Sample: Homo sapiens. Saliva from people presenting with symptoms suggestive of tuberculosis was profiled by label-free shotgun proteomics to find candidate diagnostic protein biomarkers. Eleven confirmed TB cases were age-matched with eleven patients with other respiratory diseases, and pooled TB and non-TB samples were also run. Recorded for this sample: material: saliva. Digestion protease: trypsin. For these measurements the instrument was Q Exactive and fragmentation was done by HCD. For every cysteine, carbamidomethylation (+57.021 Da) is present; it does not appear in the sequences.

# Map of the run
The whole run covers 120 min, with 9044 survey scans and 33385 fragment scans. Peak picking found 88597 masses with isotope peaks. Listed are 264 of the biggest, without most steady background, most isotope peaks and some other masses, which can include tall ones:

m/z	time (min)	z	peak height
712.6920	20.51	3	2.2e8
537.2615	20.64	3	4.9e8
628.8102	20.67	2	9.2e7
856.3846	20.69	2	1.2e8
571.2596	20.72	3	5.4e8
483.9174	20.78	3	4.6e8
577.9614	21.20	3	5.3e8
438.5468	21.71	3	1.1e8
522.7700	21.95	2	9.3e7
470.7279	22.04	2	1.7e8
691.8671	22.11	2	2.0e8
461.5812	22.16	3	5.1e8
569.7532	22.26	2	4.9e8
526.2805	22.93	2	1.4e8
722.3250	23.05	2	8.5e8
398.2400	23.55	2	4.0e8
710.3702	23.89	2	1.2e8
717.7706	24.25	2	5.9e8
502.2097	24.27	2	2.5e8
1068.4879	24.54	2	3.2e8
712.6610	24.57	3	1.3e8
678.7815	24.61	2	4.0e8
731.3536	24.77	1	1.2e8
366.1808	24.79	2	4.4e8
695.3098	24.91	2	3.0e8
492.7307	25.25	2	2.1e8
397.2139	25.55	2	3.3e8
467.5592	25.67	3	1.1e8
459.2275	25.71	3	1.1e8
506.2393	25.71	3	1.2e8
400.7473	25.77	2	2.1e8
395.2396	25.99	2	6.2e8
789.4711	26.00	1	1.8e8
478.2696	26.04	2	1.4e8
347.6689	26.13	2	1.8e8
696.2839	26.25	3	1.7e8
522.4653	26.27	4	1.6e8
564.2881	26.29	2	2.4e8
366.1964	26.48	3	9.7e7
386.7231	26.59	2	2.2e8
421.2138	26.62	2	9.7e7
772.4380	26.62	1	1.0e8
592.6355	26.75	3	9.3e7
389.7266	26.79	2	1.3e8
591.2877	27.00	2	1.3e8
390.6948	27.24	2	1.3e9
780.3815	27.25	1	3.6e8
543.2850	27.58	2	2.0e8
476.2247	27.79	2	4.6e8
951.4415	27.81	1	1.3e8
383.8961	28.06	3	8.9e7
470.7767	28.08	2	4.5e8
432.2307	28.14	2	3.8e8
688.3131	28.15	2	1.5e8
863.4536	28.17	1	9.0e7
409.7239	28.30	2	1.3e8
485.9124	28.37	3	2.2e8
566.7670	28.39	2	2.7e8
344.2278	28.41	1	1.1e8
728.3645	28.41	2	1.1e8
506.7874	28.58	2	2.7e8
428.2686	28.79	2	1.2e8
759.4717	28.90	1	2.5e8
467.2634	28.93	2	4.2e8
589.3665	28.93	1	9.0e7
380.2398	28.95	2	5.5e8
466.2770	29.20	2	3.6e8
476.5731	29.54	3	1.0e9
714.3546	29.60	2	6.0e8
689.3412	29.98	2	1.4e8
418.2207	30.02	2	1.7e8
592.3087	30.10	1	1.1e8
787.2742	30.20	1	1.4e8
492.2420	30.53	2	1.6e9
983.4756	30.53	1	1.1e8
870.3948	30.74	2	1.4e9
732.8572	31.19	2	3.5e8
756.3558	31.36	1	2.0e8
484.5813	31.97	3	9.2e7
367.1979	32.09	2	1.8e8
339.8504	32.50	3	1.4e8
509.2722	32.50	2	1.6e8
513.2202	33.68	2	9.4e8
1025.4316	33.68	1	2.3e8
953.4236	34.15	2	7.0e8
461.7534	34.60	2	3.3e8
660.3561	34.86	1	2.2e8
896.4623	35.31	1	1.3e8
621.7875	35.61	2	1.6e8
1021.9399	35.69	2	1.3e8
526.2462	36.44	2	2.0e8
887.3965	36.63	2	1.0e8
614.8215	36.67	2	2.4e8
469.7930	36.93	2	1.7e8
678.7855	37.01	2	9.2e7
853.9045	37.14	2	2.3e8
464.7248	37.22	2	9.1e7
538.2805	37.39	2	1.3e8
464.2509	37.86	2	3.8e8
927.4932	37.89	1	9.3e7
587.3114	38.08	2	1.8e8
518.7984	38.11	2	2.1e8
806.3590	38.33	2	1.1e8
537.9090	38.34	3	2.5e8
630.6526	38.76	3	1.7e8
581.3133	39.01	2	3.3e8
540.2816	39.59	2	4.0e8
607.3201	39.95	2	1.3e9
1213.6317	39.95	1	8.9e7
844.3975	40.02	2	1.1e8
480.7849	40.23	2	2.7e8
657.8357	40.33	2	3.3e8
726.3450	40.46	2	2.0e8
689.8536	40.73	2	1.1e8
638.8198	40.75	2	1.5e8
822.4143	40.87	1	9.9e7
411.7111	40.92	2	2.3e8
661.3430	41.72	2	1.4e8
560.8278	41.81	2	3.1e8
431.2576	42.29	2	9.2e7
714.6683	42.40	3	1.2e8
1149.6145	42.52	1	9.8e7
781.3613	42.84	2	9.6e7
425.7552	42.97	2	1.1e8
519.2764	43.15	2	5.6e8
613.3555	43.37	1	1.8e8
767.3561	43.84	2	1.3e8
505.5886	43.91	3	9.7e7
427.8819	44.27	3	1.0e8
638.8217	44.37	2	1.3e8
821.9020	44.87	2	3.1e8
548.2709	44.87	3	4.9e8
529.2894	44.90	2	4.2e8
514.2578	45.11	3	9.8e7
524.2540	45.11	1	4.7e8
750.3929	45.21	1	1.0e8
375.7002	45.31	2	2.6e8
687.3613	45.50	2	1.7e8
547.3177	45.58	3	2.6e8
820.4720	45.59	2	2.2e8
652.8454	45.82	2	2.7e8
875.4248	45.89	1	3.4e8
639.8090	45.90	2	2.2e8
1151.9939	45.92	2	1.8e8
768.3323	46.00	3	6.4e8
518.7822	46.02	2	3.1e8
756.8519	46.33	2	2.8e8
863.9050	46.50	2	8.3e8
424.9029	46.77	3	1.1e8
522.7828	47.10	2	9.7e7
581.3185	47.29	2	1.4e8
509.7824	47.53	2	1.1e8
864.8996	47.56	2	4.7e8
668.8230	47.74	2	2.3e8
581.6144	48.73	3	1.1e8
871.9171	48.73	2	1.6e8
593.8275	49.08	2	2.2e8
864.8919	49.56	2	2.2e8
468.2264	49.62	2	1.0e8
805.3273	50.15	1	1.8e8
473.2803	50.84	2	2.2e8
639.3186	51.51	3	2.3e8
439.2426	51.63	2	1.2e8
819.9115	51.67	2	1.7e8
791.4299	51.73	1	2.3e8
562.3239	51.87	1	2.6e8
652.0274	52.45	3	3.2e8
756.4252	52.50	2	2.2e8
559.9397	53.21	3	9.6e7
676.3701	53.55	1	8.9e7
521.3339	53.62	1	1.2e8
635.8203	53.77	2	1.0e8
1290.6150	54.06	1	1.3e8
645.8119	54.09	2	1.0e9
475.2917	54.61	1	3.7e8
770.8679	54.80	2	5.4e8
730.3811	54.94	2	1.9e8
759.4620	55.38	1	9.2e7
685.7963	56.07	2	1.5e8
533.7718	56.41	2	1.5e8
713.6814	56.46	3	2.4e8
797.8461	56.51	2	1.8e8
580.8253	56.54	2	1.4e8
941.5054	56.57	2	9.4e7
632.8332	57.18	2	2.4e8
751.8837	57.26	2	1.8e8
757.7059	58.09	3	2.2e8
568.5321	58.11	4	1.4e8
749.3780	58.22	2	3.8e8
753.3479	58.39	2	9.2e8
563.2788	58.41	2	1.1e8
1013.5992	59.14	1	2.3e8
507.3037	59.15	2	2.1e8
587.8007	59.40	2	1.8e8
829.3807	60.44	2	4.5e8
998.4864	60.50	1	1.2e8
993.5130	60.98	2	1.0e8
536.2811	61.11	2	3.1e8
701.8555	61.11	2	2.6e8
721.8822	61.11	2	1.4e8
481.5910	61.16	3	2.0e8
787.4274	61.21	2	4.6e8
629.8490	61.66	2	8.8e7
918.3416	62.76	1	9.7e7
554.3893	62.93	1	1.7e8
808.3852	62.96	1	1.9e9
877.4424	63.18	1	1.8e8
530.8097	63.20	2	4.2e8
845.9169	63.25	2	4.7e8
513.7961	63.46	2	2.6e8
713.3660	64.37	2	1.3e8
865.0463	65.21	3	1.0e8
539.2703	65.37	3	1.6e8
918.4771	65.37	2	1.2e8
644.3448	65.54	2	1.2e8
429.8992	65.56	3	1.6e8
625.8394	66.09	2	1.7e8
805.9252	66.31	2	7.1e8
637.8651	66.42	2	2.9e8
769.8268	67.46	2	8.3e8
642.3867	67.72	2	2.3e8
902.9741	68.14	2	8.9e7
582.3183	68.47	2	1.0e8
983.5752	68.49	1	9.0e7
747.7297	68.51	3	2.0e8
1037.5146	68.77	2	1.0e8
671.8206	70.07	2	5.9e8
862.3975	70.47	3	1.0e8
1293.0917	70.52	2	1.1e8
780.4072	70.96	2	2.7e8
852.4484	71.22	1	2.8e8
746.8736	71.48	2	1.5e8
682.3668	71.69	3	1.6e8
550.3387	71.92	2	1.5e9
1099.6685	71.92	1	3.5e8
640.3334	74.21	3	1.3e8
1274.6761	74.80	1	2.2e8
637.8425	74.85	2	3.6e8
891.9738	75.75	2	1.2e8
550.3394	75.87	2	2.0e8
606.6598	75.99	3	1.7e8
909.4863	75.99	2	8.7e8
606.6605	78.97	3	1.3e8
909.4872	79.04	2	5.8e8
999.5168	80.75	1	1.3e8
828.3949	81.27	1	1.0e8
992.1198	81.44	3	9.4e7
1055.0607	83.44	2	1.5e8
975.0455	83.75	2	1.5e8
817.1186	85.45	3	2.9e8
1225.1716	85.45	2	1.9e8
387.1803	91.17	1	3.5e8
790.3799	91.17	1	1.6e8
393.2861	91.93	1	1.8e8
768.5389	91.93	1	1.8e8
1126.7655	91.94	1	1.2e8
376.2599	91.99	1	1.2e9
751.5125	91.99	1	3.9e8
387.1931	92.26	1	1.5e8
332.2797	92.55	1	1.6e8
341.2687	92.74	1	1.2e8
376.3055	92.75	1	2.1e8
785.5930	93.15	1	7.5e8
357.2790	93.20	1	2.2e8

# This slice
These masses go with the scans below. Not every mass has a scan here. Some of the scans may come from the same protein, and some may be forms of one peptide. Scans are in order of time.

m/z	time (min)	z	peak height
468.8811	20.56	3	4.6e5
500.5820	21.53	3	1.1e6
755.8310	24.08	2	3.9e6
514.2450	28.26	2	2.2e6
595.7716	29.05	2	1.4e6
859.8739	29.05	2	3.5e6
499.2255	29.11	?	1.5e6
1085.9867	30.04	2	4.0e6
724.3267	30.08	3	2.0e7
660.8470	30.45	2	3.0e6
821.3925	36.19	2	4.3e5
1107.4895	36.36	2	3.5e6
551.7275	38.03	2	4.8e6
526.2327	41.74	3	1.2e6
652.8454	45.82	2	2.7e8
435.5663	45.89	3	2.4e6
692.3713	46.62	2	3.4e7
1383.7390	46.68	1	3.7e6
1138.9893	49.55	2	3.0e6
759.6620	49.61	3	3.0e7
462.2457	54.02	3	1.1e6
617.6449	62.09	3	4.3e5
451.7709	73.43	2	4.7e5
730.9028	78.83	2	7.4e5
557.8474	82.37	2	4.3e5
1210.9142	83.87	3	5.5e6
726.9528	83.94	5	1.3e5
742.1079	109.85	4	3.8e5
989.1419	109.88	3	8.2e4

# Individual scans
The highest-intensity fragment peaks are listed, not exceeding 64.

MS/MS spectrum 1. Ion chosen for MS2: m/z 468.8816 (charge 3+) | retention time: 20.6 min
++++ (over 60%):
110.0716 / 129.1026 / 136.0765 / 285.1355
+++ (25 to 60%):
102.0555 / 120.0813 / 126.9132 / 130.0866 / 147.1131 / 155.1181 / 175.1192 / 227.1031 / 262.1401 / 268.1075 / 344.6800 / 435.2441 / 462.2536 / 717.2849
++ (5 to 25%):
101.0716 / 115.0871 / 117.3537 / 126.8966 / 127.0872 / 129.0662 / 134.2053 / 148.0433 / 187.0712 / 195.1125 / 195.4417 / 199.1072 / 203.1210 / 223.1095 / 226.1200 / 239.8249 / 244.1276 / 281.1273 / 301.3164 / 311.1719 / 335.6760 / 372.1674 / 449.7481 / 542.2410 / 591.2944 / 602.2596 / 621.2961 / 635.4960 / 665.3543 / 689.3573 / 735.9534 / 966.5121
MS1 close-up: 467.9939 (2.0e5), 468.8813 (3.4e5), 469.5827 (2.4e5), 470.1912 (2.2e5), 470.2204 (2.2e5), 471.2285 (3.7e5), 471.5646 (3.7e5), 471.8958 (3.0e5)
Ions assigned: 147.11 (y1 +K); 262.14 (y2 +D); 462.25 (y4 +TV); 591.29 (y5 +E); 344.68 (y6^2+ +P); 285.14 (b2 +FH); 372.17 (b3 +S); 602.26 (b5 +TE); 717.28 (b6 +D); 129.10 (y1-H2O); 130.09 (y1-NH3); 244.13 (y2-H2O); 335.68 (y6-H2O^2+); 199.11 (int(PE-CO)); 227.10 (int(PE)); 102.06 (imm(E)); 110.07 (imm(H)); 120.08 (imm(F))
Call: FHSTEDPETVDK
Certainty: confident

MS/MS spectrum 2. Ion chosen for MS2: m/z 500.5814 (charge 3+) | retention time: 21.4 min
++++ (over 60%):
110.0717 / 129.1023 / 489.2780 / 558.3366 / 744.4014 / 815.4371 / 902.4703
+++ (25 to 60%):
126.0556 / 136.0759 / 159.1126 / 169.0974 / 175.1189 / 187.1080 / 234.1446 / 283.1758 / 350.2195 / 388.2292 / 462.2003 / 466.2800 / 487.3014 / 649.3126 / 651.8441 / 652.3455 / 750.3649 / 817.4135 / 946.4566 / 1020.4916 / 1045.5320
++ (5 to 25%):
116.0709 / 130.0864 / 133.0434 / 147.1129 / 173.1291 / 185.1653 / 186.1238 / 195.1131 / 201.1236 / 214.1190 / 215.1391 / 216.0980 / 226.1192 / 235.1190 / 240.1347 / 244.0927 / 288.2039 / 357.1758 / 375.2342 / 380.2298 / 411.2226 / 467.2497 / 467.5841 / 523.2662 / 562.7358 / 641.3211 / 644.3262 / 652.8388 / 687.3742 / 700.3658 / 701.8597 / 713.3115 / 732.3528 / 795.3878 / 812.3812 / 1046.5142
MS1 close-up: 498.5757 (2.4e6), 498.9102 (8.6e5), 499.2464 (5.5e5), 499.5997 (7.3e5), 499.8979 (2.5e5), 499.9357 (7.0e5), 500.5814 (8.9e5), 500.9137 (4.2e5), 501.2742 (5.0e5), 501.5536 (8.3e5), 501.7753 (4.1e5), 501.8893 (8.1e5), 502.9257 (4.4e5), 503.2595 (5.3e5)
Ions assigned: 175.12 (y1 +R); 288.20 (y2 +I); 375.23 (y3 +S); 489.28 (y4 +N); 649.31 (y5 +C); 350.22 (b3 +LVH); 732.35 (y6-H2O); 185.17 (a2); 750.36 (precursor^2+); 110.07 (imm(H)); 133.04 (imm(C(cam)))
Call: LVHPSSETCNSIR
Certainty: confident

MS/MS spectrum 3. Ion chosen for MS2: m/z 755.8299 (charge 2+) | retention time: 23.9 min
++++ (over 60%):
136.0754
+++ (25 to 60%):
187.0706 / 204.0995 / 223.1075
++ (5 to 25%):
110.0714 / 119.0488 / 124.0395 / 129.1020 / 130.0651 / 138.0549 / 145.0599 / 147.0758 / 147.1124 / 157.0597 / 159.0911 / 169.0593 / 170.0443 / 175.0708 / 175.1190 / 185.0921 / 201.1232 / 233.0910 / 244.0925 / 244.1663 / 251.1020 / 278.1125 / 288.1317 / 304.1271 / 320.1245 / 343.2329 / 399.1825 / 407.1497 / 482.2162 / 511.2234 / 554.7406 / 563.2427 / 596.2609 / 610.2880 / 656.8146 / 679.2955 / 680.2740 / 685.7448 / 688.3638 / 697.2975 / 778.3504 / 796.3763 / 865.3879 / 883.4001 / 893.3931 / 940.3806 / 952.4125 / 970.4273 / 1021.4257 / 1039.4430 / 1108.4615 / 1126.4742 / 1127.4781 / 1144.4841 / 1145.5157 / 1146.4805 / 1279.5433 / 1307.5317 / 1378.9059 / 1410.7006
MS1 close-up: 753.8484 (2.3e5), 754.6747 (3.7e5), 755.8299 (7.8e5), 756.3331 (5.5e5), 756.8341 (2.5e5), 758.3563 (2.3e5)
Ions assigned: 204.10 (y2 +NA); 288.13 (b2 +WT); 482.22 (b4 +GH); 596.26 (b6 +GG); 697.30 (b7 +T); 796.38 (b8 +V); 883.40 (b9 +S); 970.43 (b10 +S); 1144.48 (b12 +SS); 187.07 (y2-NH3); 1307.53 (y14-NH3); 679.30 (b7-H2O); 778.35 (b8-H2O); 865.39 (b9-H2O); 952.41 (b10-H2O); 1039.44 (b11-H2O); 1126.47 (b12-H2O); 147.08 (int(SS-CO)); 157.06 (int(SS-H2O)); 175.07 (int(SS)); 201.12 (int(TV)); 223.11 (int(SY-CO)); 233.09 (int(SY-H2O)); 251.10 (int(SY)); 278.11 (int(YN)); 110.07 (imm(H)); 136.08 (imm(Y)); 159.09 (imm(W)); 1127.48 (b12-H2O 13C)
Call: WTGHGGTVSSSSYNA
Certainty: confident

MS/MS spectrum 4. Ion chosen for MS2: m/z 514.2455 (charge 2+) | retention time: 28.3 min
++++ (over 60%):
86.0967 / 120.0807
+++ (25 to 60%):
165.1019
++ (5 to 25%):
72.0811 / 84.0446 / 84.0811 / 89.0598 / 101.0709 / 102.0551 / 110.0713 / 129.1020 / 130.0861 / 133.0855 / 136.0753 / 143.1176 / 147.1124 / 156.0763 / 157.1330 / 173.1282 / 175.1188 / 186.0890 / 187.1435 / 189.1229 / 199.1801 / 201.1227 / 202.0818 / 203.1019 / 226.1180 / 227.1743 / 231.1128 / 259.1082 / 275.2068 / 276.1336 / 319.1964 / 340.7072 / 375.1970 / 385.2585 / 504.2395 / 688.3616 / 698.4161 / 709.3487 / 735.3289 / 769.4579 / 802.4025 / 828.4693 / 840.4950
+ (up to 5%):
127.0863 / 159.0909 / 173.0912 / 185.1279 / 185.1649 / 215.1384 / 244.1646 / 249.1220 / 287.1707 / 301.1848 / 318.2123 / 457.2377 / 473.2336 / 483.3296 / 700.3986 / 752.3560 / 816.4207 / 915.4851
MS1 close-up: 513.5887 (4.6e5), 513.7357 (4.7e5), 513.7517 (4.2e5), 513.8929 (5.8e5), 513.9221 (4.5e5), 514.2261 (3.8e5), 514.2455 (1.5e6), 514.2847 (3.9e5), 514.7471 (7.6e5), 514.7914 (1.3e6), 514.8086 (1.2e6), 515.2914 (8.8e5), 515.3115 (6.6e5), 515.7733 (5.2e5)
Ions assigned: 147.11 (y1 +K); 318.21 (y2 +K[+43.0058]); 752.36 (y6); 276.13 (b2 +FQ); 129.10 (y1-H2O); 130.09 (y1-NH3); 301.18 (y2-NH3); 473.23 (y4-NH3); 735.33 (y6-NH3); 259.11 (b2-NH3); 84.04 (imm(Q-NH3)); 84.08 (imm(K-NH3)); 101.07 (imm(Q)); 120.08 (imm(F))
Call: FQFDGDK[+43.0058]K
Certainty: possible

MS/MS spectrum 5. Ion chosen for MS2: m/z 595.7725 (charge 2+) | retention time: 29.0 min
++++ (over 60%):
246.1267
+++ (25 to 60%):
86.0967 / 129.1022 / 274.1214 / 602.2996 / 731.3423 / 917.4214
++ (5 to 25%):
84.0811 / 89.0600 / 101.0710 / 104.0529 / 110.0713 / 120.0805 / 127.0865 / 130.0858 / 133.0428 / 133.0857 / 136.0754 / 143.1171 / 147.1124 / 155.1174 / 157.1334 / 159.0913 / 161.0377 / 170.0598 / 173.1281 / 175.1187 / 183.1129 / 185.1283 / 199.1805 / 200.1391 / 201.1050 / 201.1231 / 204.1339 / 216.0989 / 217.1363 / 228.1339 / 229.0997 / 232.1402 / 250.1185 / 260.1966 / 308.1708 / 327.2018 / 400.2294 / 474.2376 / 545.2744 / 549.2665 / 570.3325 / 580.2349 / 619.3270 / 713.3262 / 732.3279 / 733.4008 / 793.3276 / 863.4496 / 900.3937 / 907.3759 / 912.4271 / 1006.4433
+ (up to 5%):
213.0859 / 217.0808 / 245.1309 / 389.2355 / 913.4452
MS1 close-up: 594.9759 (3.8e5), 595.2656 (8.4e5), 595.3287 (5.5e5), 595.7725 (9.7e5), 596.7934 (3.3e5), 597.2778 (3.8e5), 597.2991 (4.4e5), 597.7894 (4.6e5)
Ions assigned: 175.12 (y1 +R); 232.14 (y2 +G); 474.24 (y4 +QN); 545.27 (y5 +A); 602.30 (y6 +G); 731.34 (y7 +E); 917.42 (y8 +W); 274.12 (b2 +CL); 713.33 (y7-H2O); 900.39 (y8-NH3); 133.04 (a1); 246.13 (a2); 86.10 (imm(L/I)); 101.07 (imm(Q)); 159.09 (imm(W))
Call: CLWEGAQNGR
Certainty: confident

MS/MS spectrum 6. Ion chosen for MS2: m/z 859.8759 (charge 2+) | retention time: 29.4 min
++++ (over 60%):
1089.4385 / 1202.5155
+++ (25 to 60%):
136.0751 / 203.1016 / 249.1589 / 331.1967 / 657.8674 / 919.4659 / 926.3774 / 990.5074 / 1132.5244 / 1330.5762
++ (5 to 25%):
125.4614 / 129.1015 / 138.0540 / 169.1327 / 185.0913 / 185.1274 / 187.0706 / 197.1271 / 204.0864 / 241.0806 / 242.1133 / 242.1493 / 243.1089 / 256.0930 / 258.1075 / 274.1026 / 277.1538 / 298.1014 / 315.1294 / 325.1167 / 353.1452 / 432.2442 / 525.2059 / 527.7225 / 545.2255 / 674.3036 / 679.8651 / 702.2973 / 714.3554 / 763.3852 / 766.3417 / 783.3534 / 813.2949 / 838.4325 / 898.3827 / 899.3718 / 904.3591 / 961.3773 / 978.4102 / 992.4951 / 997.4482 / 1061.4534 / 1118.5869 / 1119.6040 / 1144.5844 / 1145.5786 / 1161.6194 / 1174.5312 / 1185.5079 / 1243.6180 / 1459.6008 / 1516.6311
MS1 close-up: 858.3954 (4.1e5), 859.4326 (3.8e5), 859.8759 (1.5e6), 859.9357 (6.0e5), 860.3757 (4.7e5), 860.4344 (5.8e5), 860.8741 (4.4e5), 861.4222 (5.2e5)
Ions assigned: 203.10 (y2 +SP); 277.15 (b2 +YL); 702.30 (b6); 904.36 (b8 +SD); 961.38 (b9 +G); 1089.44 (b10 +Q); 545.23 (b10^2+); 1202.52 (b11 +L); 1330.58 (b12 +Q); 1459.60 (b13 +E); 1516.63 (b14 +G); 185.09 (y2-H2O); 242.11 (y3-H2O); 1185.51 (b11-NH3); 249.16 (a2); 674.30 (a6); 1174.53 (a11); 256.09 (int(EGS-H2O)); 274.10 (int(EGS)); 315.13 (int(QEG)); 136.08 (imm(Y))
Call: YLCGAHSDGQLQEGSP
Certainty: confident

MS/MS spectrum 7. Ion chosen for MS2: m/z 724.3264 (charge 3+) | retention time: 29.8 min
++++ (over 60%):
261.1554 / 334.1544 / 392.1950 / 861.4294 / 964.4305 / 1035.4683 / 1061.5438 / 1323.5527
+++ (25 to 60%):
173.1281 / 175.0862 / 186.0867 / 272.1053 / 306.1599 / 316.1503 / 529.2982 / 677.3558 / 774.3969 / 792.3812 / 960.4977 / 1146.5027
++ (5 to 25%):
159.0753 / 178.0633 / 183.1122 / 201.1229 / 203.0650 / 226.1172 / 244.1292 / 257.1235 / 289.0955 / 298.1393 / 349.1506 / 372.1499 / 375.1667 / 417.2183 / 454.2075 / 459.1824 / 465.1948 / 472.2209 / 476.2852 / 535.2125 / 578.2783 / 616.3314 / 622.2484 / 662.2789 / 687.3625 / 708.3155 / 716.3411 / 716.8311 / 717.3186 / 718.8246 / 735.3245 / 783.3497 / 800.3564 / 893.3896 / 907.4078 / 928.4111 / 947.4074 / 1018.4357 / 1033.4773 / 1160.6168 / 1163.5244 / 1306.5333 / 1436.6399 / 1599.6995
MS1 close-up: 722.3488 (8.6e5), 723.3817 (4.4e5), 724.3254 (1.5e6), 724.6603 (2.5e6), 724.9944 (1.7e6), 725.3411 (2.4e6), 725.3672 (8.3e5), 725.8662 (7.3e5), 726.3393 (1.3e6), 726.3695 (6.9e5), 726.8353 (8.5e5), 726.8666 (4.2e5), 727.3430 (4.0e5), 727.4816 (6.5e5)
Ions assigned: 476.29 (y4); 677.36 (y6 +SN); 792.38 (y7 +D); 907.41 (y8 +D); 454.21 (y8^2+); 964.43 (y9 +G); 1035.47 (y10 +A); 1163.52 (y11 +Q); 1323.55 (y12 +C); 662.28 (y12^2+); 1436.64 (y13 +L); 718.82 (y13^2+); 1599.70 (y14 +Y); 800.36 (y14^2+); 928.41 (y17^2+ +AGQ); 201.12 (b2 +LS); 316.15 (b3 +D); 735.32 (b7); 947.41 (y9-NH3); 1018.44 (y10-NH3); 1146.50 (y11-NH3); 1306.53 (y12-NH3); 183.11 (b2-H2O); 298.14 (b3-H2O); 717.32 (b7-H2O); 173.13 (a2); 257.12 (int(AGQ)); 349.15 (int(GQY)); 372.15 (int(DAGQ))
Call: LSDAGQYLCQAGDDSNSNKK
Certainty: probable
Alternatives: LSDAGQYLCQAGDDSNSKNK [unlikely]
The peaks leave doubt about the order of one residue pair.

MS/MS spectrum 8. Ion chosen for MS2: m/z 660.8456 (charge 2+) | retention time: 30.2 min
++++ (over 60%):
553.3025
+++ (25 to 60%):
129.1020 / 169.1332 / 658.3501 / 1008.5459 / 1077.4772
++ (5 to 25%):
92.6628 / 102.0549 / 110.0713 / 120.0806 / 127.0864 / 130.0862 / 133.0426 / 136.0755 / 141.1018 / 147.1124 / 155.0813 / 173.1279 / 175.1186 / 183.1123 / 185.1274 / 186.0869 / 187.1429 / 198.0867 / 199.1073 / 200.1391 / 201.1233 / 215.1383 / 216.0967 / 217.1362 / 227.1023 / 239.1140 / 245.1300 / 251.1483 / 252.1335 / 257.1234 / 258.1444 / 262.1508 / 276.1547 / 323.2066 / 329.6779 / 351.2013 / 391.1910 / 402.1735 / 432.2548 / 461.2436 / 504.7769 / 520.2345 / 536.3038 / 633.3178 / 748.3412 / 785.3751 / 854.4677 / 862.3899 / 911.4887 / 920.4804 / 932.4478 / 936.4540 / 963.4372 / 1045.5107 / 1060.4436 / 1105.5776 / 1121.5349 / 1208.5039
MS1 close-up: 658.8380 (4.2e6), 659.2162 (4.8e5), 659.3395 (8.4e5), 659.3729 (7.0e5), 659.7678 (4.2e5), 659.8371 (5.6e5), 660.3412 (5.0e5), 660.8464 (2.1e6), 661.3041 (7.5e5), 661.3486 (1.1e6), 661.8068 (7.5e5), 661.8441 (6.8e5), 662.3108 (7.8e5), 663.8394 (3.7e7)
Ions assigned: 147.11 (y1 +K); 276.15 (y2 +E); 536.30 (y4 +FI); 936.45 (y8); 1121.53 (y10 +GQ); 200.14 (b2 +KA); 785.38 (b8); 932.45 (b9 +F); 1045.51 (b10 +I); 129.10 (y1-H2O); 130.09 (y1-NH3); 258.14 (y2-H2O); 633.32 (y5-H2O); 748.34 (y6-H2O); 183.11 (b2-NH3); 102.05 (imm(E)); 120.08 (imm(F))
Call: KAGQAVDDFIEK
Certainty: probable
Apparently also in the isolation window: GSAPPGPVPEGSIR, 2+, precursor 660.85. Ions: 175.12 (y1); 216.10 (b3); 432.25 (y4); 658.35 (y6); 854.47 (y8); 911.49 (y9); 1008.55 (y10)

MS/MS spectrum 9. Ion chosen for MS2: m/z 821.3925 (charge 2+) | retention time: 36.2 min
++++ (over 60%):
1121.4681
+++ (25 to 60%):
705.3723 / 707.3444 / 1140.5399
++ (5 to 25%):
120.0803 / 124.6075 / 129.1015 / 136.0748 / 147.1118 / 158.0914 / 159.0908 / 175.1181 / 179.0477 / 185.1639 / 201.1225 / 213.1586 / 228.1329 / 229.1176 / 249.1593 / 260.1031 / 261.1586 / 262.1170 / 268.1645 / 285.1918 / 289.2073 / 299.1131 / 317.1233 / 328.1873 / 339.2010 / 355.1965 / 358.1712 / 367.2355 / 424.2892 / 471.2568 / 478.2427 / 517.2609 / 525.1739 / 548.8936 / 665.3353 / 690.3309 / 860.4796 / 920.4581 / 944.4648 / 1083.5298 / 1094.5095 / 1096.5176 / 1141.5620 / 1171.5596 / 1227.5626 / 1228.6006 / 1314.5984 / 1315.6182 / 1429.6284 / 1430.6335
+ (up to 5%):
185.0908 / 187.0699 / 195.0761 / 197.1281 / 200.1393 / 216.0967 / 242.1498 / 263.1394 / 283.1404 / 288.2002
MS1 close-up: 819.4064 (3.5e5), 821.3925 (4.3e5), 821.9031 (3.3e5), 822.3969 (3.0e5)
Ions assigned: 175.12 (y1 +R); 707.34 (y6); 920.46 (y8 +VN); 1083.53 (y9 +Y); 1140.54 (y10 +G); 1227.56 (y11 +S); 1314.60 (y12 +S); 1429.63 (y13 +D); 213.16 (b2 +VI); 328.19 (b3 +D); 158.09 (y1-NH3); 478.24 (y4-H2O); 185.16 (a2); 136.07 (imm(Y)); 1430.63 (y13 13C)
Call: VIDSSGYVNPNYTGR
Certainty: confident

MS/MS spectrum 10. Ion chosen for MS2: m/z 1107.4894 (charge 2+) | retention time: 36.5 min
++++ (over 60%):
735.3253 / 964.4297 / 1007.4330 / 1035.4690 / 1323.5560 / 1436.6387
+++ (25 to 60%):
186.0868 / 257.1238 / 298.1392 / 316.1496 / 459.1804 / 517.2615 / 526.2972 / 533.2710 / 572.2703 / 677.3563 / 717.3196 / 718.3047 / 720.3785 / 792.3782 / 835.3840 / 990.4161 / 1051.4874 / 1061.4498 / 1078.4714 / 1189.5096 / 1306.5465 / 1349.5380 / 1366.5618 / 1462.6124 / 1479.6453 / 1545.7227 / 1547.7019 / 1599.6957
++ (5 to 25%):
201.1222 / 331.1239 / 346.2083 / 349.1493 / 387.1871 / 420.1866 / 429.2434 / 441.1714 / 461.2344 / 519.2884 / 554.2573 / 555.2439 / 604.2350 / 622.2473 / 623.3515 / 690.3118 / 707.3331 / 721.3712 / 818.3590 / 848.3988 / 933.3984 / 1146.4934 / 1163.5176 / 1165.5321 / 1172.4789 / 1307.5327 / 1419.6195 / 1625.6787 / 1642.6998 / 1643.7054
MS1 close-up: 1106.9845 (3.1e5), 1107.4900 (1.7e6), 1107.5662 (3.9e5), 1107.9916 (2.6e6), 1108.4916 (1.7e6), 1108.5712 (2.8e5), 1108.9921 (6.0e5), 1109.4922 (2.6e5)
Ions assigned: nothing assigned
Call: no reliable match

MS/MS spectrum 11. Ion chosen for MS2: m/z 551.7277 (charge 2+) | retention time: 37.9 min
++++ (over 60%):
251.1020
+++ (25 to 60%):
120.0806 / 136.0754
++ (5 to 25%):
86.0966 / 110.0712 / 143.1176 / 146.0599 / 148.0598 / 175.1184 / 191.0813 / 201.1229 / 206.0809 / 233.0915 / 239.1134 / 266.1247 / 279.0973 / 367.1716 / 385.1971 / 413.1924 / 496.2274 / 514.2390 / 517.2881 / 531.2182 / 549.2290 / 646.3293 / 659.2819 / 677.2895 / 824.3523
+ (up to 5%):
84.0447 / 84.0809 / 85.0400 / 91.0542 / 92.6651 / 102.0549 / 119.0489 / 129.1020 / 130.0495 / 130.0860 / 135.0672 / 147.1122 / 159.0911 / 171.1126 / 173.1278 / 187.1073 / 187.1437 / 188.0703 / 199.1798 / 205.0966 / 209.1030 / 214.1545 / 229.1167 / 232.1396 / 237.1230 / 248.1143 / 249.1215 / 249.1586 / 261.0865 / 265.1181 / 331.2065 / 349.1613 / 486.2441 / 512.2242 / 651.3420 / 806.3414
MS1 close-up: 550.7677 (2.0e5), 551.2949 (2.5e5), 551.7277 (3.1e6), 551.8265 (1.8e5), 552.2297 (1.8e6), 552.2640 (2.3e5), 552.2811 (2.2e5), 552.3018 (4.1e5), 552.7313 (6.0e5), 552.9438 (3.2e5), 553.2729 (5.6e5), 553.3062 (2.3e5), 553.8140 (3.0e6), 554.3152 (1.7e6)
Ions assigned: 148.06 (y1 +E); 549.23 (y4 +HTY); 677.29 (y6 +GA); 824.35 (y7 +F); 279.10 (b2 +DY); 130.05 (y1-H2O); 531.22 (y4-H2O); 659.28 (y6-H2O); 806.34 (y7-H2O); 261.09 (b2-H2O); 251.10 (a2); 205.10 (int(FG)); 209.10 (int(AH)); 237.12 (int(TY-CO)); 239.11 (int(HT)); 265.12 (int(TY)); 266.12 (int(GAH)); 367.17 (int(GAHT)); 413.19 (int(FGAH)); 84.04 (imm(E-H2O)); 102.05 (imm(E)); 110.07 (imm(H)); 120.08 (imm(F)); 136.08 (imm(Y))
Call: DYFGAHTYE
Certainty: possible

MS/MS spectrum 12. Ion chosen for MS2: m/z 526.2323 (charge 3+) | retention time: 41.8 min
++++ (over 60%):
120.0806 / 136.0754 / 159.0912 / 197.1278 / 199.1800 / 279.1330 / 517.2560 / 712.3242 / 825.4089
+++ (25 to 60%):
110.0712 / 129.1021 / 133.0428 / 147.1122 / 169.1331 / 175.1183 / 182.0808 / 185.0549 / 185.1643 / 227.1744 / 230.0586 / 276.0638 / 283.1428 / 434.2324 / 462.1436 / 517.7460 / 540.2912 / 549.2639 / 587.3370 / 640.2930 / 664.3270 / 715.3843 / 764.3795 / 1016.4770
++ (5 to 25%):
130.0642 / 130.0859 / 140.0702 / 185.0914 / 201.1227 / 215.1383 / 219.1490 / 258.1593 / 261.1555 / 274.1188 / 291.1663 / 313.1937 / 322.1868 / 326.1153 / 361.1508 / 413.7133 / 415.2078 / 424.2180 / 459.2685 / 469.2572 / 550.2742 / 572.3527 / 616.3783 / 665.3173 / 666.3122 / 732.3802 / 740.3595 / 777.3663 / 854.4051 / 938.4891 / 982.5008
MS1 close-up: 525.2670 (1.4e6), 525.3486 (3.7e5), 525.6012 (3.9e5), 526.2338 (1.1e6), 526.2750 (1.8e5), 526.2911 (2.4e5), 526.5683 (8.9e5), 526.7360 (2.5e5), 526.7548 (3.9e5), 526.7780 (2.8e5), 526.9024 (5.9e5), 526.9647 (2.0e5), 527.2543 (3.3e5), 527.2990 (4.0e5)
Ions assigned: 147.11 (y1 +K); 197.13 (y3^2+ +FV); 715.38 (y7); 1016.48 (y10 +GDE); 276.06 (b2 +CD); 462.14 (b3 +W); 129.10 (y1-H2O); 130.09 (y1-NH3); 413.71 (y8-H2O^2+); 133.04 (a1); 110.07 (imm(H)); 120.08 (imm(F)); 159.09 (imm(W))
Call: CDWVGDEGAGHFVK
Certainty: confident

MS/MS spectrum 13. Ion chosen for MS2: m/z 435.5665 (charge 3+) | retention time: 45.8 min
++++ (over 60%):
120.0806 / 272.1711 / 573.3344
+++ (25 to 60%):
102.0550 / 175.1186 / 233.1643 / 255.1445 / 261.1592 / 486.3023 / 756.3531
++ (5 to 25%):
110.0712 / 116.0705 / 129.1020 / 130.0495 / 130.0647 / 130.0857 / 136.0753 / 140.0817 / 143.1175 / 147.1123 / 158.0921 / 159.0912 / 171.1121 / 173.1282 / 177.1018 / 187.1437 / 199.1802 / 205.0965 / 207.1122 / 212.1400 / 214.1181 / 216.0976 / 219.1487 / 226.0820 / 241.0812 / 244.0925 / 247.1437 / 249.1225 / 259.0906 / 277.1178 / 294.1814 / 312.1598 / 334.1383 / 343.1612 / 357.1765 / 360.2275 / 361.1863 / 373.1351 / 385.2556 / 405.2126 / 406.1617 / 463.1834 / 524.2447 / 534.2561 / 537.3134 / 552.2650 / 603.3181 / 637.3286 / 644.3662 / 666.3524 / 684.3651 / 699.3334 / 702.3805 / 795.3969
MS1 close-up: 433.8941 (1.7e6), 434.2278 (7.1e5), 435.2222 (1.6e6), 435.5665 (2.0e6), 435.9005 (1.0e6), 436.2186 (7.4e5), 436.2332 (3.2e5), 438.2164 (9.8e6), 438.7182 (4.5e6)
Ions assigned: 175.12 (y1 +R); 272.17 (y2 +P); 385.26 (y3 +I); 486.30 (y4 +T); 573.33 (y5 +S); 702.38 (y6 +E); 261.16 (b2 +LF); 360.23 (b3 +V); 603.32 (b5 +NE); 158.09 (y1-NH3); 255.14 (y2-NH3); 684.37 (y6-H2O); 233.16 (a2); 214.12 (int(VN)); 216.10 (int(NE-CO)); 219.15 (int(FV-CO)); 226.08 (int(NE-H2O)); 241.08 (int(EE-H2O)); 244.09 (int(NE)); 247.14 (int(FV)); 259.09 (int(EE)); 343.16 (int(VNE)); 361.19 (int(FVN)); 373.14 (int(NEE)); 102.06 (imm(E)); 120.08 (imm(F))
Call: LFVNEESTIPR
Certainty: confident

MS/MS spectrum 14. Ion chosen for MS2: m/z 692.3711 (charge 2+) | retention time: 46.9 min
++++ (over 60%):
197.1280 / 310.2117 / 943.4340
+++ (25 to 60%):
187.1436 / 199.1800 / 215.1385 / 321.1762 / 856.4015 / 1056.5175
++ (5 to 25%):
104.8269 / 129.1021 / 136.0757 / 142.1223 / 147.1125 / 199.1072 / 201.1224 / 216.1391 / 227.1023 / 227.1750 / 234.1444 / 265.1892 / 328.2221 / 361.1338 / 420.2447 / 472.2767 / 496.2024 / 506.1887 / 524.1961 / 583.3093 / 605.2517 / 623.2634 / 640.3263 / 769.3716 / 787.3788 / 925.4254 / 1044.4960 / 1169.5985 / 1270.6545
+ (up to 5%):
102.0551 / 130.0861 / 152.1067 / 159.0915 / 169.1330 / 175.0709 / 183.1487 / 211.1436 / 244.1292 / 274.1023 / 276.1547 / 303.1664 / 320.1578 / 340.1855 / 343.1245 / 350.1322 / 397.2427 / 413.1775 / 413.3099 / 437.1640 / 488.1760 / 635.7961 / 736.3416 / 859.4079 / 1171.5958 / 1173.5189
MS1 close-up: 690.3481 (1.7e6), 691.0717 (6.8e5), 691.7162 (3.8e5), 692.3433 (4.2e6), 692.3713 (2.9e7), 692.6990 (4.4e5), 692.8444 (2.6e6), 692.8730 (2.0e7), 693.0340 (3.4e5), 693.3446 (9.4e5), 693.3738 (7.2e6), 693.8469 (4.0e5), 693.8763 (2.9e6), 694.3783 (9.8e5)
Ions assigned: 147.11 (y1 +K); 234.14 (y2 +S); 321.18 (y3 +S); 420.24 (y4 +V); 583.31 (y5 +Y); 640.33 (y6 +G); 769.37 (y7 +E); 856.40 (y8 +S); 943.43 (y9 +S); 1056.52 (y10 +I); 1169.60 (y11 +L); 1270.65 (y12 +T); 215.14 (b2 +IT); 328.22 (b3 +L); 129.10 (y1-H2O); 130.09 (y1-NH3); 303.17 (y3-H2O); 925.43 (y9-H2O); 197.13 (b2-H2O); 310.21 (b3-H2O); 187.14 (a2); 175.07 (int(SS)); 199.18 (int(LI-CO)); 201.12 (int(IS)); 227.18 (int(LI)); 274.10 (int(SEG)); 320.16 (int(GYV)); 350.13 (int(EGY)); 361.13 (int(SSEG)); 437.16 (int(SEGY)); 102.06 (imm(E)); 136.08 (imm(Y))
Call: ITLISSEGYVSSK
Certainty: confident

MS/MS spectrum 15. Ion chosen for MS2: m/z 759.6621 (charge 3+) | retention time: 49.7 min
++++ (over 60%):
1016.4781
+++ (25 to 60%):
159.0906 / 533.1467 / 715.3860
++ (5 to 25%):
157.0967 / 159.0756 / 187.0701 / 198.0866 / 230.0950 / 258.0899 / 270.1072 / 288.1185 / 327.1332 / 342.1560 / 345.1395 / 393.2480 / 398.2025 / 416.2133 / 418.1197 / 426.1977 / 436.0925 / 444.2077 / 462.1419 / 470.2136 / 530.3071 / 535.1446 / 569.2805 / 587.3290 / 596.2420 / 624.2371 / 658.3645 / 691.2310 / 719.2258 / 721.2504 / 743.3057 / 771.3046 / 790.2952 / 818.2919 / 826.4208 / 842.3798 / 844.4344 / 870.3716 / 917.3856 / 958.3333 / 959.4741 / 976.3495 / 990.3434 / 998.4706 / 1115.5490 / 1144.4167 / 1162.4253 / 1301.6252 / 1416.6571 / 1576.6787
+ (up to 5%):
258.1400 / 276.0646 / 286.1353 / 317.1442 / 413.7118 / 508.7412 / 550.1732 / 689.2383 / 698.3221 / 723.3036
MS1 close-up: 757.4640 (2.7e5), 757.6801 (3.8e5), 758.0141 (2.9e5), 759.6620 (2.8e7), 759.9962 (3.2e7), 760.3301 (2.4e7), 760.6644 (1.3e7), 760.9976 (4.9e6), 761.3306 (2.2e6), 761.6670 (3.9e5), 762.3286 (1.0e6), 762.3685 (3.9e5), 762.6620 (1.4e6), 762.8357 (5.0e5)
Relative to scan 12, this peptide measures about 700.29 Da heavier. Recurring here: that scan's y7 and y10. Moved by the same mass: scan 12's b2 to 976.35 (b9 here), b3 to 1162.43 (b10 here).
Ions assigned: 393.25 (y3 +FVK); 530.31 (y4 +H); 587.33 (y5 +G); 658.36 (y6 +A); 715.39 (y7 +G); 844.43 (y8 +E); 1016.48 (y10 +GD); 508.74 (y10^2+); 1115.55 (y11 +V); 1301.63 (y12 +W); 1416.66 (y13 +D); 1576.68 (y14 +C); 917.39 (y16^2+ +PC); 157.10 (b2 +VG); 444.21 (b5 +TGE); 976.35 (b9); 1162.43 (b10 +W); 826.42 (y8-H2O); 413.71 (y8-H2O^2+); 998.47 (y10-H2O); 426.20 (b5-H2O); 958.33 (b9-H2O); 1144.42 (b10-H2O); 416.21 (a5); 159.08 (int(GT)); 187.07 (int(GE)); 230.10 (int(PC-CO)); 258.09 (int(PC)); 270.11 (int(TGE-H2O)); 276.06 (int(CD)); 288.12 (int(TGE)); 342.16 (int(GHF)); 345.14 (int(GTGE)); 418.12 (int(PCC)); 436.09 (int(CCD)); 462.14 (int(CDW)); 533.15 (int(PCCD)); 719.23 (int(PCCDW)); 818.29 (int(PCCDWV)); 159.09 (imm(W))
Call: VGTGEPCCDWVGDEGAGHFVK
Certainty: confident

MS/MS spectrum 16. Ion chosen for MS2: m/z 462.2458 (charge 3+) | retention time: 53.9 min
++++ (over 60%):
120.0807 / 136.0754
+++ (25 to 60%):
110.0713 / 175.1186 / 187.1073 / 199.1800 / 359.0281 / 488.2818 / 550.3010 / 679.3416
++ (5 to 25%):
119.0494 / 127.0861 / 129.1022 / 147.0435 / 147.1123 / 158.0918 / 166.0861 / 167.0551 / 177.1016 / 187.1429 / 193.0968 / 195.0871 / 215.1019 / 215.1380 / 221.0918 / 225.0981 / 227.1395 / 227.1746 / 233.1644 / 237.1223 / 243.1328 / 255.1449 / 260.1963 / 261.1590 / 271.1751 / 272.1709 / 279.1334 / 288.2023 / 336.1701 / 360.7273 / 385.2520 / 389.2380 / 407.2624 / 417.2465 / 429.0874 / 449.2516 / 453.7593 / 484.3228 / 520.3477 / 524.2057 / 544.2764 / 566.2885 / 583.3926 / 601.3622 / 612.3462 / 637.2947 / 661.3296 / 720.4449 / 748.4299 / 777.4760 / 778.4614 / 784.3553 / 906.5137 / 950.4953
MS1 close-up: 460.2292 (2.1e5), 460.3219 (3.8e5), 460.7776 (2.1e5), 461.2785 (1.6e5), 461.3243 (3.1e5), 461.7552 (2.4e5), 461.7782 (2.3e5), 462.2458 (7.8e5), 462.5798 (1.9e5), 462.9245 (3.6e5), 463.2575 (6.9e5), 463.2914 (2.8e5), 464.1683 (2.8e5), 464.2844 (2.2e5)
Ions assigned: 175.12 (y1 +R); 288.20 (y2 +L); 417.25 (y3 +E); 488.28 (y4 +A); 601.36 (y5 +L); 748.43 (y6 +F); 950.50 (y8 +SD); 544.28 (y9^2+ +H); 637.29 (b6); 784.36 (b7 +F); 158.09 (y1-NH3); 271.18 (y2-NH3); 524.21 (int(PSHSD)); 110.07 (imm(H)); 120.08 (imm(F))
Call: LPSHSDFLAELR
Certainty: confident
Apparently also in the isolation window: YGFIEGHVVIPR, 3+, precursor 462.92. Ions: 221.09 (b2); 272.17 (y2); 385.25 (y3); 484.32 (y4); 583.39 (y5); 720.44 (y6); 777.48 (y7); 906.51 (y8)

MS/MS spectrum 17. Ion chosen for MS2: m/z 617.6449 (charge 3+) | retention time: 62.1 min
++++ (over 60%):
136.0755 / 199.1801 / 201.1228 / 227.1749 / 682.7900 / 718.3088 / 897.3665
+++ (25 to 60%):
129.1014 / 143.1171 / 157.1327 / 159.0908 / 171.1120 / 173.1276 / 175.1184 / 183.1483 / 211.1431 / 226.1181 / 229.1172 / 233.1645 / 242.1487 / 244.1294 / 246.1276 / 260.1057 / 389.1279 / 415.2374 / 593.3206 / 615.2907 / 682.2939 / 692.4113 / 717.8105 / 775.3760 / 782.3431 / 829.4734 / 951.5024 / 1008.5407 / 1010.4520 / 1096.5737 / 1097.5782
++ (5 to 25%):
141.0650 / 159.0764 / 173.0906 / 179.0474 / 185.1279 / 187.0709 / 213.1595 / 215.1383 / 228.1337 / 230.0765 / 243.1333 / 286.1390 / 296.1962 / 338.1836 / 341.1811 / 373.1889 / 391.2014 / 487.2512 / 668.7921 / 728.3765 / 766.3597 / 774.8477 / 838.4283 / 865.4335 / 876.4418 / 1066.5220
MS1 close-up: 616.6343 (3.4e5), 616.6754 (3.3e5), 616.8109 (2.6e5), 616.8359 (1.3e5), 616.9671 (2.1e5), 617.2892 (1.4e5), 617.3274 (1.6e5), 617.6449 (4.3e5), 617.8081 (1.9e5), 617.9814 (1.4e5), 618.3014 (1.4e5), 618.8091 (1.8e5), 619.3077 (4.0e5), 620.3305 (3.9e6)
Ions assigned: 175.12 (y1 +R); 338.18 (y2 +Y); 782.34 (y7); 897.37 (y8 +D); 1010.45 (y9 +I); 227.17 (b2 +LL); 615.29 (b6); 728.38 (b7 +I); 199.18 (a2); 230.08 (int(DGG)); 286.14 (int(GDI)); 389.13 (int(DTGD)); 136.08 (imm(Y))
Call: LLDTGDIIIDGGNSEYR
Certainty: confident

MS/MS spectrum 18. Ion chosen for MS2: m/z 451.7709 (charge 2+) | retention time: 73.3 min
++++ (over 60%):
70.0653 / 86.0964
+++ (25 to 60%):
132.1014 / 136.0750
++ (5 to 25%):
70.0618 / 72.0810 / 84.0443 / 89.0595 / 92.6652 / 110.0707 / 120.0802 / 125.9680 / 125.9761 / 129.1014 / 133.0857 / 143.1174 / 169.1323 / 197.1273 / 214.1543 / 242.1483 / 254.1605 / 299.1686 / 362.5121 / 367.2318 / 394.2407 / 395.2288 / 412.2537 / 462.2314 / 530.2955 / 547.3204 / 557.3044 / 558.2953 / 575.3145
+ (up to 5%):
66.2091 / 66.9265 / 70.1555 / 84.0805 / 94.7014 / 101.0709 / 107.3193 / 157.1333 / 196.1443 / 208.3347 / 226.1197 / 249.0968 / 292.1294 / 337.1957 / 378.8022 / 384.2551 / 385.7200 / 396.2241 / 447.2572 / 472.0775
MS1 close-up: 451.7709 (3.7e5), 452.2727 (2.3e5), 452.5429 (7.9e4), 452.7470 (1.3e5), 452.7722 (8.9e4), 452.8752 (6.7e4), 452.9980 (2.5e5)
Ions assigned: 132.10 (y1 +L); 242.15 (b2 +QI); 299.17 (b3 +G); 412.25 (b4 +L); 575.31 (b5 +Y); 394.24 (b4-H2O); 395.23 (b4-NH3); 557.30 (b5-H2O); 558.30 (b5-NH3); 101.07 (a1); 214.15 (a2); 384.26 (a4); 547.32 (a5); 169.13 (int(PV-CO)); 197.13 (int(PV)); 447.26 (int(IGLY)); 70.07 (imm(P)); 72.08 (imm(V)); 84.04 (imm(Q-NH3)); 86.10 (imm(L/I)); 136.08 (imm(Y))
Call: QIGLYPVL
Certainty: probable

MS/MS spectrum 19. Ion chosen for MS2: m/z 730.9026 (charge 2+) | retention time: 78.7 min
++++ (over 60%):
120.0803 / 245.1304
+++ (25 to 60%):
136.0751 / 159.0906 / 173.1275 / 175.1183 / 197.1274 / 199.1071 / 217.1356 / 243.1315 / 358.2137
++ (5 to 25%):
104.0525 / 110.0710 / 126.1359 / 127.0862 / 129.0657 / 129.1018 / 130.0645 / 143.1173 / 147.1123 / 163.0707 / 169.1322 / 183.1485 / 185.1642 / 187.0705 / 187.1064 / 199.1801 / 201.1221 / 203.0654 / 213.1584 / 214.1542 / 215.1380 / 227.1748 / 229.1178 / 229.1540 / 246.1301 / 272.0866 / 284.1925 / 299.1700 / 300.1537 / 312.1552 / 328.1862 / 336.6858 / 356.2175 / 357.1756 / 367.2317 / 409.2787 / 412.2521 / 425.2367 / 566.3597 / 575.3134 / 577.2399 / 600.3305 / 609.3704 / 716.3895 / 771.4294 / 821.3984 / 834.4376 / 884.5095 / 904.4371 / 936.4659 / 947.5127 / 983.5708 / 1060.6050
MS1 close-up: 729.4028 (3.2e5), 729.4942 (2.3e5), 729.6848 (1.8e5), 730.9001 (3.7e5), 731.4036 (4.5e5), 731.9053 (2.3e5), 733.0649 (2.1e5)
Compared with scan 18, this peptide measures about 558.26 Da heavier. The peaks in common include scan 18's b3, b4 and b5.
Ions assigned: 163.07 (y2 +SG); 299.17 (b3 +QIG); 412.25 (b4 +L); 575.31 (b5 +Y); 771.43 (b7 +PV); 884.51 (b8 +L); 983.57 (b9 +V); 214.15 (a2); 136.08 (imm(Y))
Call: QIGLYPVLVIDSSG
Certainty: likely

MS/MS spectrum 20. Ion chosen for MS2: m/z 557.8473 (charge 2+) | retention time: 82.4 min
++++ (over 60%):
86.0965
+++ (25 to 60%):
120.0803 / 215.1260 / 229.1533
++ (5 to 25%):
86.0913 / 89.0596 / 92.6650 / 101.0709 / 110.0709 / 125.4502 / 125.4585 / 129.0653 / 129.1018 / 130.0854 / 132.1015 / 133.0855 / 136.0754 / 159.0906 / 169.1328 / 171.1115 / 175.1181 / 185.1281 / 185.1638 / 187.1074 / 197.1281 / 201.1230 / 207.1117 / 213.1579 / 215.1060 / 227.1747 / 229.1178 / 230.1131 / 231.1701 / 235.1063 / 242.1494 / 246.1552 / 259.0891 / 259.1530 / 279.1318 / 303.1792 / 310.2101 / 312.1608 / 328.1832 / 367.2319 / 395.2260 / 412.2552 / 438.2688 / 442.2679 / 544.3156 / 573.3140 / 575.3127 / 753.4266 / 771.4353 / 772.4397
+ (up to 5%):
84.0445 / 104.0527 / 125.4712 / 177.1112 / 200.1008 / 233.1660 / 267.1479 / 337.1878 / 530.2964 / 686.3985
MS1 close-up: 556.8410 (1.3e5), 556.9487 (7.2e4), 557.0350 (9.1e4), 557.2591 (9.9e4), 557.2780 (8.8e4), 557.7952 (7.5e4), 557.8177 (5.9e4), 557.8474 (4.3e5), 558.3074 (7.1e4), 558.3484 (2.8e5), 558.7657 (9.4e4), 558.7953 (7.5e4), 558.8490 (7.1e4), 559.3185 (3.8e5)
Relative to scan 18, this peptide measures about 212.15 Da heavier. Recurring here: scan 18's b2, b4, b5 and y1.
Ions assigned: 132.10 (y1 +I); 231.17 (y2 +V); 242.15 (b2 +QI); 412.26 (b4 +GL); 575.31 (b5 +Y); 771.44 (b7 +PV); 213.16 (y2-H2O); 395.23 (b4-NH3); 753.43 (b7-H2O); 101.07 (a1); 310.21 (int(PVL)); 84.04 (imm(Q-NH3)); 86.10 (imm(L/I)); 136.08 (imm(Y)); 772.44 (b7 13C)
Call: QIGLYPVLVI
Certainty: likely

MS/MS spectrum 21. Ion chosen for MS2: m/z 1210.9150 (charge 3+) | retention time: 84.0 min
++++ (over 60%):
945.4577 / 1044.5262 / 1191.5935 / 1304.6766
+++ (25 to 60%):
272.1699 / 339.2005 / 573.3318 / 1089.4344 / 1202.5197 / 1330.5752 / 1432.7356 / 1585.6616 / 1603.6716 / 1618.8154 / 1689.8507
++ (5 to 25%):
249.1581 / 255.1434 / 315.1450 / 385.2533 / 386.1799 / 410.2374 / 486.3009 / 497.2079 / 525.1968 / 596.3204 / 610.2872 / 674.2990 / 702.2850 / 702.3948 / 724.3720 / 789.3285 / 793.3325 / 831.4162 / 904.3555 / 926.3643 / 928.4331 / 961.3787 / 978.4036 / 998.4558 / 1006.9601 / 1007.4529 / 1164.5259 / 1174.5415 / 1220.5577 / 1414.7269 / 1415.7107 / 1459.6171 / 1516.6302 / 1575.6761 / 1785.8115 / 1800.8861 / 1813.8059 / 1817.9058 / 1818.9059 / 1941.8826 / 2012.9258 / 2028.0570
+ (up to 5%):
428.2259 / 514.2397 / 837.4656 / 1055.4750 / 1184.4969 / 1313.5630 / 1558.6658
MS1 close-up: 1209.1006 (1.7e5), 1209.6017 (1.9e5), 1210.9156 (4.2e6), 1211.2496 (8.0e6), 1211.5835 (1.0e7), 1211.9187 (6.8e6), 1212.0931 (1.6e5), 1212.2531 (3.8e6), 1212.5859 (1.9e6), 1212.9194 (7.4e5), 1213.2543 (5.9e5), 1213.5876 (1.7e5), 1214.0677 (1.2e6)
Relative to scan 6, the neutral mass is about 1911.99 Da heavier. Recurring here: scan 6's b8, b9, b10, b11, b12, b13 and b14.
Ions assigned: 272.17 (y2 +PR); 385.25 (y3 +I); 486.30 (y4 +T); 573.33 (y5 +S); 831.42 (y7 +EE); 945.46 (y8 +N); 1044.53 (y9 +V); 1191.59 (y10 +F); 1304.68 (y11 +L); 1432.74 (y12 +Q); 1618.82 (y13 +W); 1689.85 (y14 +A); 1817.91 (y15 +Q); 2028.06 (y17 +PI); 789.33 (b7); 904.36 (b8 +D); 961.38 (b9 +G); 1089.43 (b10 +Q); 1202.52 (b11 +L); 1330.58 (b12 +Q); 1459.62 (b13 +E); 1516.63 (b14 +G); 1603.67 (b15 +S); 1813.81 (b17 +PI); 1006.96 (b19^2+ +QA); 1220.56 (b22^2+ +WQL); 255.14 (y2-NH3); 928.43 (y8-NH3); 1414.73 (y12-H2O); 1415.71 (y12-NH3); 1800.89 (y15-NH3); 1585.66 (b15-H2O); 793.33 (b15-H2O^2+); 249.16 (a2); 1575.68 (a15); 1785.81 (a17); 315.15 (int(WQ)); 339.20 (int(PIQ)); 386.18 (int(QAW)); 410.24 (int(PIQA)); 428.23 (int(WQL)); 514.24 (int(QAWQ)); 724.37 (int(PIQAWQ)); 1007.45 (b19^2+ 13C); 1818.91 (y15 13C)
Call: YLCGAHSDGQLQEGSPIQAWQLFVNEESTIPR
Certainty: confident

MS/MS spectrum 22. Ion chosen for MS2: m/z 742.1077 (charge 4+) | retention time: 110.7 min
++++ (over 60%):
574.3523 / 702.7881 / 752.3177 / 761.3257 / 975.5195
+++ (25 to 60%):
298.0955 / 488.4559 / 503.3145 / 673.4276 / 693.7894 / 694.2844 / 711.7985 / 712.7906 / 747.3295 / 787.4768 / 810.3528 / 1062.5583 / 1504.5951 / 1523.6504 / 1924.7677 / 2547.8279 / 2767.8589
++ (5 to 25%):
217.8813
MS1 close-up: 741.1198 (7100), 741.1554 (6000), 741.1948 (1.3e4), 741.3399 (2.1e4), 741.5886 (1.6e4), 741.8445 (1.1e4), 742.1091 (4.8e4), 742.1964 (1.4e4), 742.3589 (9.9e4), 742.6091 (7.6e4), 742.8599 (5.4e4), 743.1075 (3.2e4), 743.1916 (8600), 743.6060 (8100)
Ions assigned: 503.31 (y5); 574.35 (y6 +A); 673.43 (y7 +V); 787.48 (y8 +N); 975.52 (y10 +GM); 1062.56 (y11 +S); 298.10 (b2 +CH); 711.80 (b13^2+); 761.33 (b14^2+ +V); 702.79 (b13-H2O^2+); 752.32 (b14-H2O^2+)
Call: CHGWVLGEHGDSSVPVWSGMNVAGVSLK
Certainty: probable

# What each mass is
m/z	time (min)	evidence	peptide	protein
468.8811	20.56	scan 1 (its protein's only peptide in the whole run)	FHSTEDPETVDK	TMPRSS11E (rests on one peptide)
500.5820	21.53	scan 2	LVHPSSETCNSIR	PROM1
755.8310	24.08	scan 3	WTGHGGTVSSSSYNA	PGD
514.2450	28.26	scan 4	FQFDGDK[+43.0058]K (only a guess)	PGD, if the peptide is right
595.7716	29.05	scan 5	CLWEGAQNGR	PIGR
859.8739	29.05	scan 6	YLCGAHSDGQLQEGSP	PIGR
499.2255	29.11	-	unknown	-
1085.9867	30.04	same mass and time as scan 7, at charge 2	LSDAGQYLCQAGDDSNSNKK	PIGR
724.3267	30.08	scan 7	LSDAGQYLCQAGDDSNSNKK	PIGR
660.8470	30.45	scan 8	KAGQAVDDFIEK	PGD
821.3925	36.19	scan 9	VIDSSGYVNPNYTGR	PIGR
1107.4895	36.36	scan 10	unknown	-
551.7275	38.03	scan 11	DYFGAHTYE (uncertain)	PGD, if the peptide is right
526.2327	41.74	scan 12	CDWVGDEGAGHFVK	PGD
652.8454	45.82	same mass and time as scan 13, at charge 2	LFVNEESTIPR	PIGR
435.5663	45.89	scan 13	LFVNEESTIPR	PIGR
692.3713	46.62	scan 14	ITLISSEGYVSSK	PIGR
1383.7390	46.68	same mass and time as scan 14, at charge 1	ITLISSEGYVSSK	PIGR
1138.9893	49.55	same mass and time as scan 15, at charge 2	VGTGEPCCDWVGDEGAGHFVK	PGD
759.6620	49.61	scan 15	VGTGEPCCDWVGDEGAGHFVK	PGD
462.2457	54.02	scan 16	LPSHSDFLAELR	ITGAM
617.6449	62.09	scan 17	LLDTGDIIIDGGNSEYR	PGD
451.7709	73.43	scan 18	QIGLYPVL	PIGR
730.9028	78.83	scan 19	QIGLYPVLVIDSSG (uncertain)	PIGR, if the peptide is right
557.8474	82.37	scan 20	QIGLYPVLVI (uncertain)	PIGR, if the peptide is right
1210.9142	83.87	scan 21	YLCGAHSDGQLQEGSPIQAWQLFVNEESTIPR	PIGR
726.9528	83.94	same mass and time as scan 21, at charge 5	YLCGAHSDGQLQEGSPIQAWQLFVNEESTIPR	PIGR
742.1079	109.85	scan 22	CHGWVLGEHGDSSVPVWSGMNVAGVSLK	LDHA
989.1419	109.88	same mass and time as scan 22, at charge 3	CHGWVLGEHGDSSVPVWSGMNVAGVSLK	LDHA

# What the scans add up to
- Scans 3, 8, 12, 15 and 17: 5 peptides of 6-phosphogluconate dehydrogenase, decarboxylating (PGD, P52209). These scans cover residues 76-87, 91-107, 164-184 and 469-483 of its 483 residues. Scans 4 and 11 may belong here too.
- Scans 5, 6, 7, 9, 13, 14, 18 and 21: 8 peptides of Polymeric immunoglobulin receptor (PIGR, P01833). These scans cover residues 65-77, 168-190, 212-231, 323-354 and 385-394 of its 764 residues. Scans 19 and 20 may belong here too.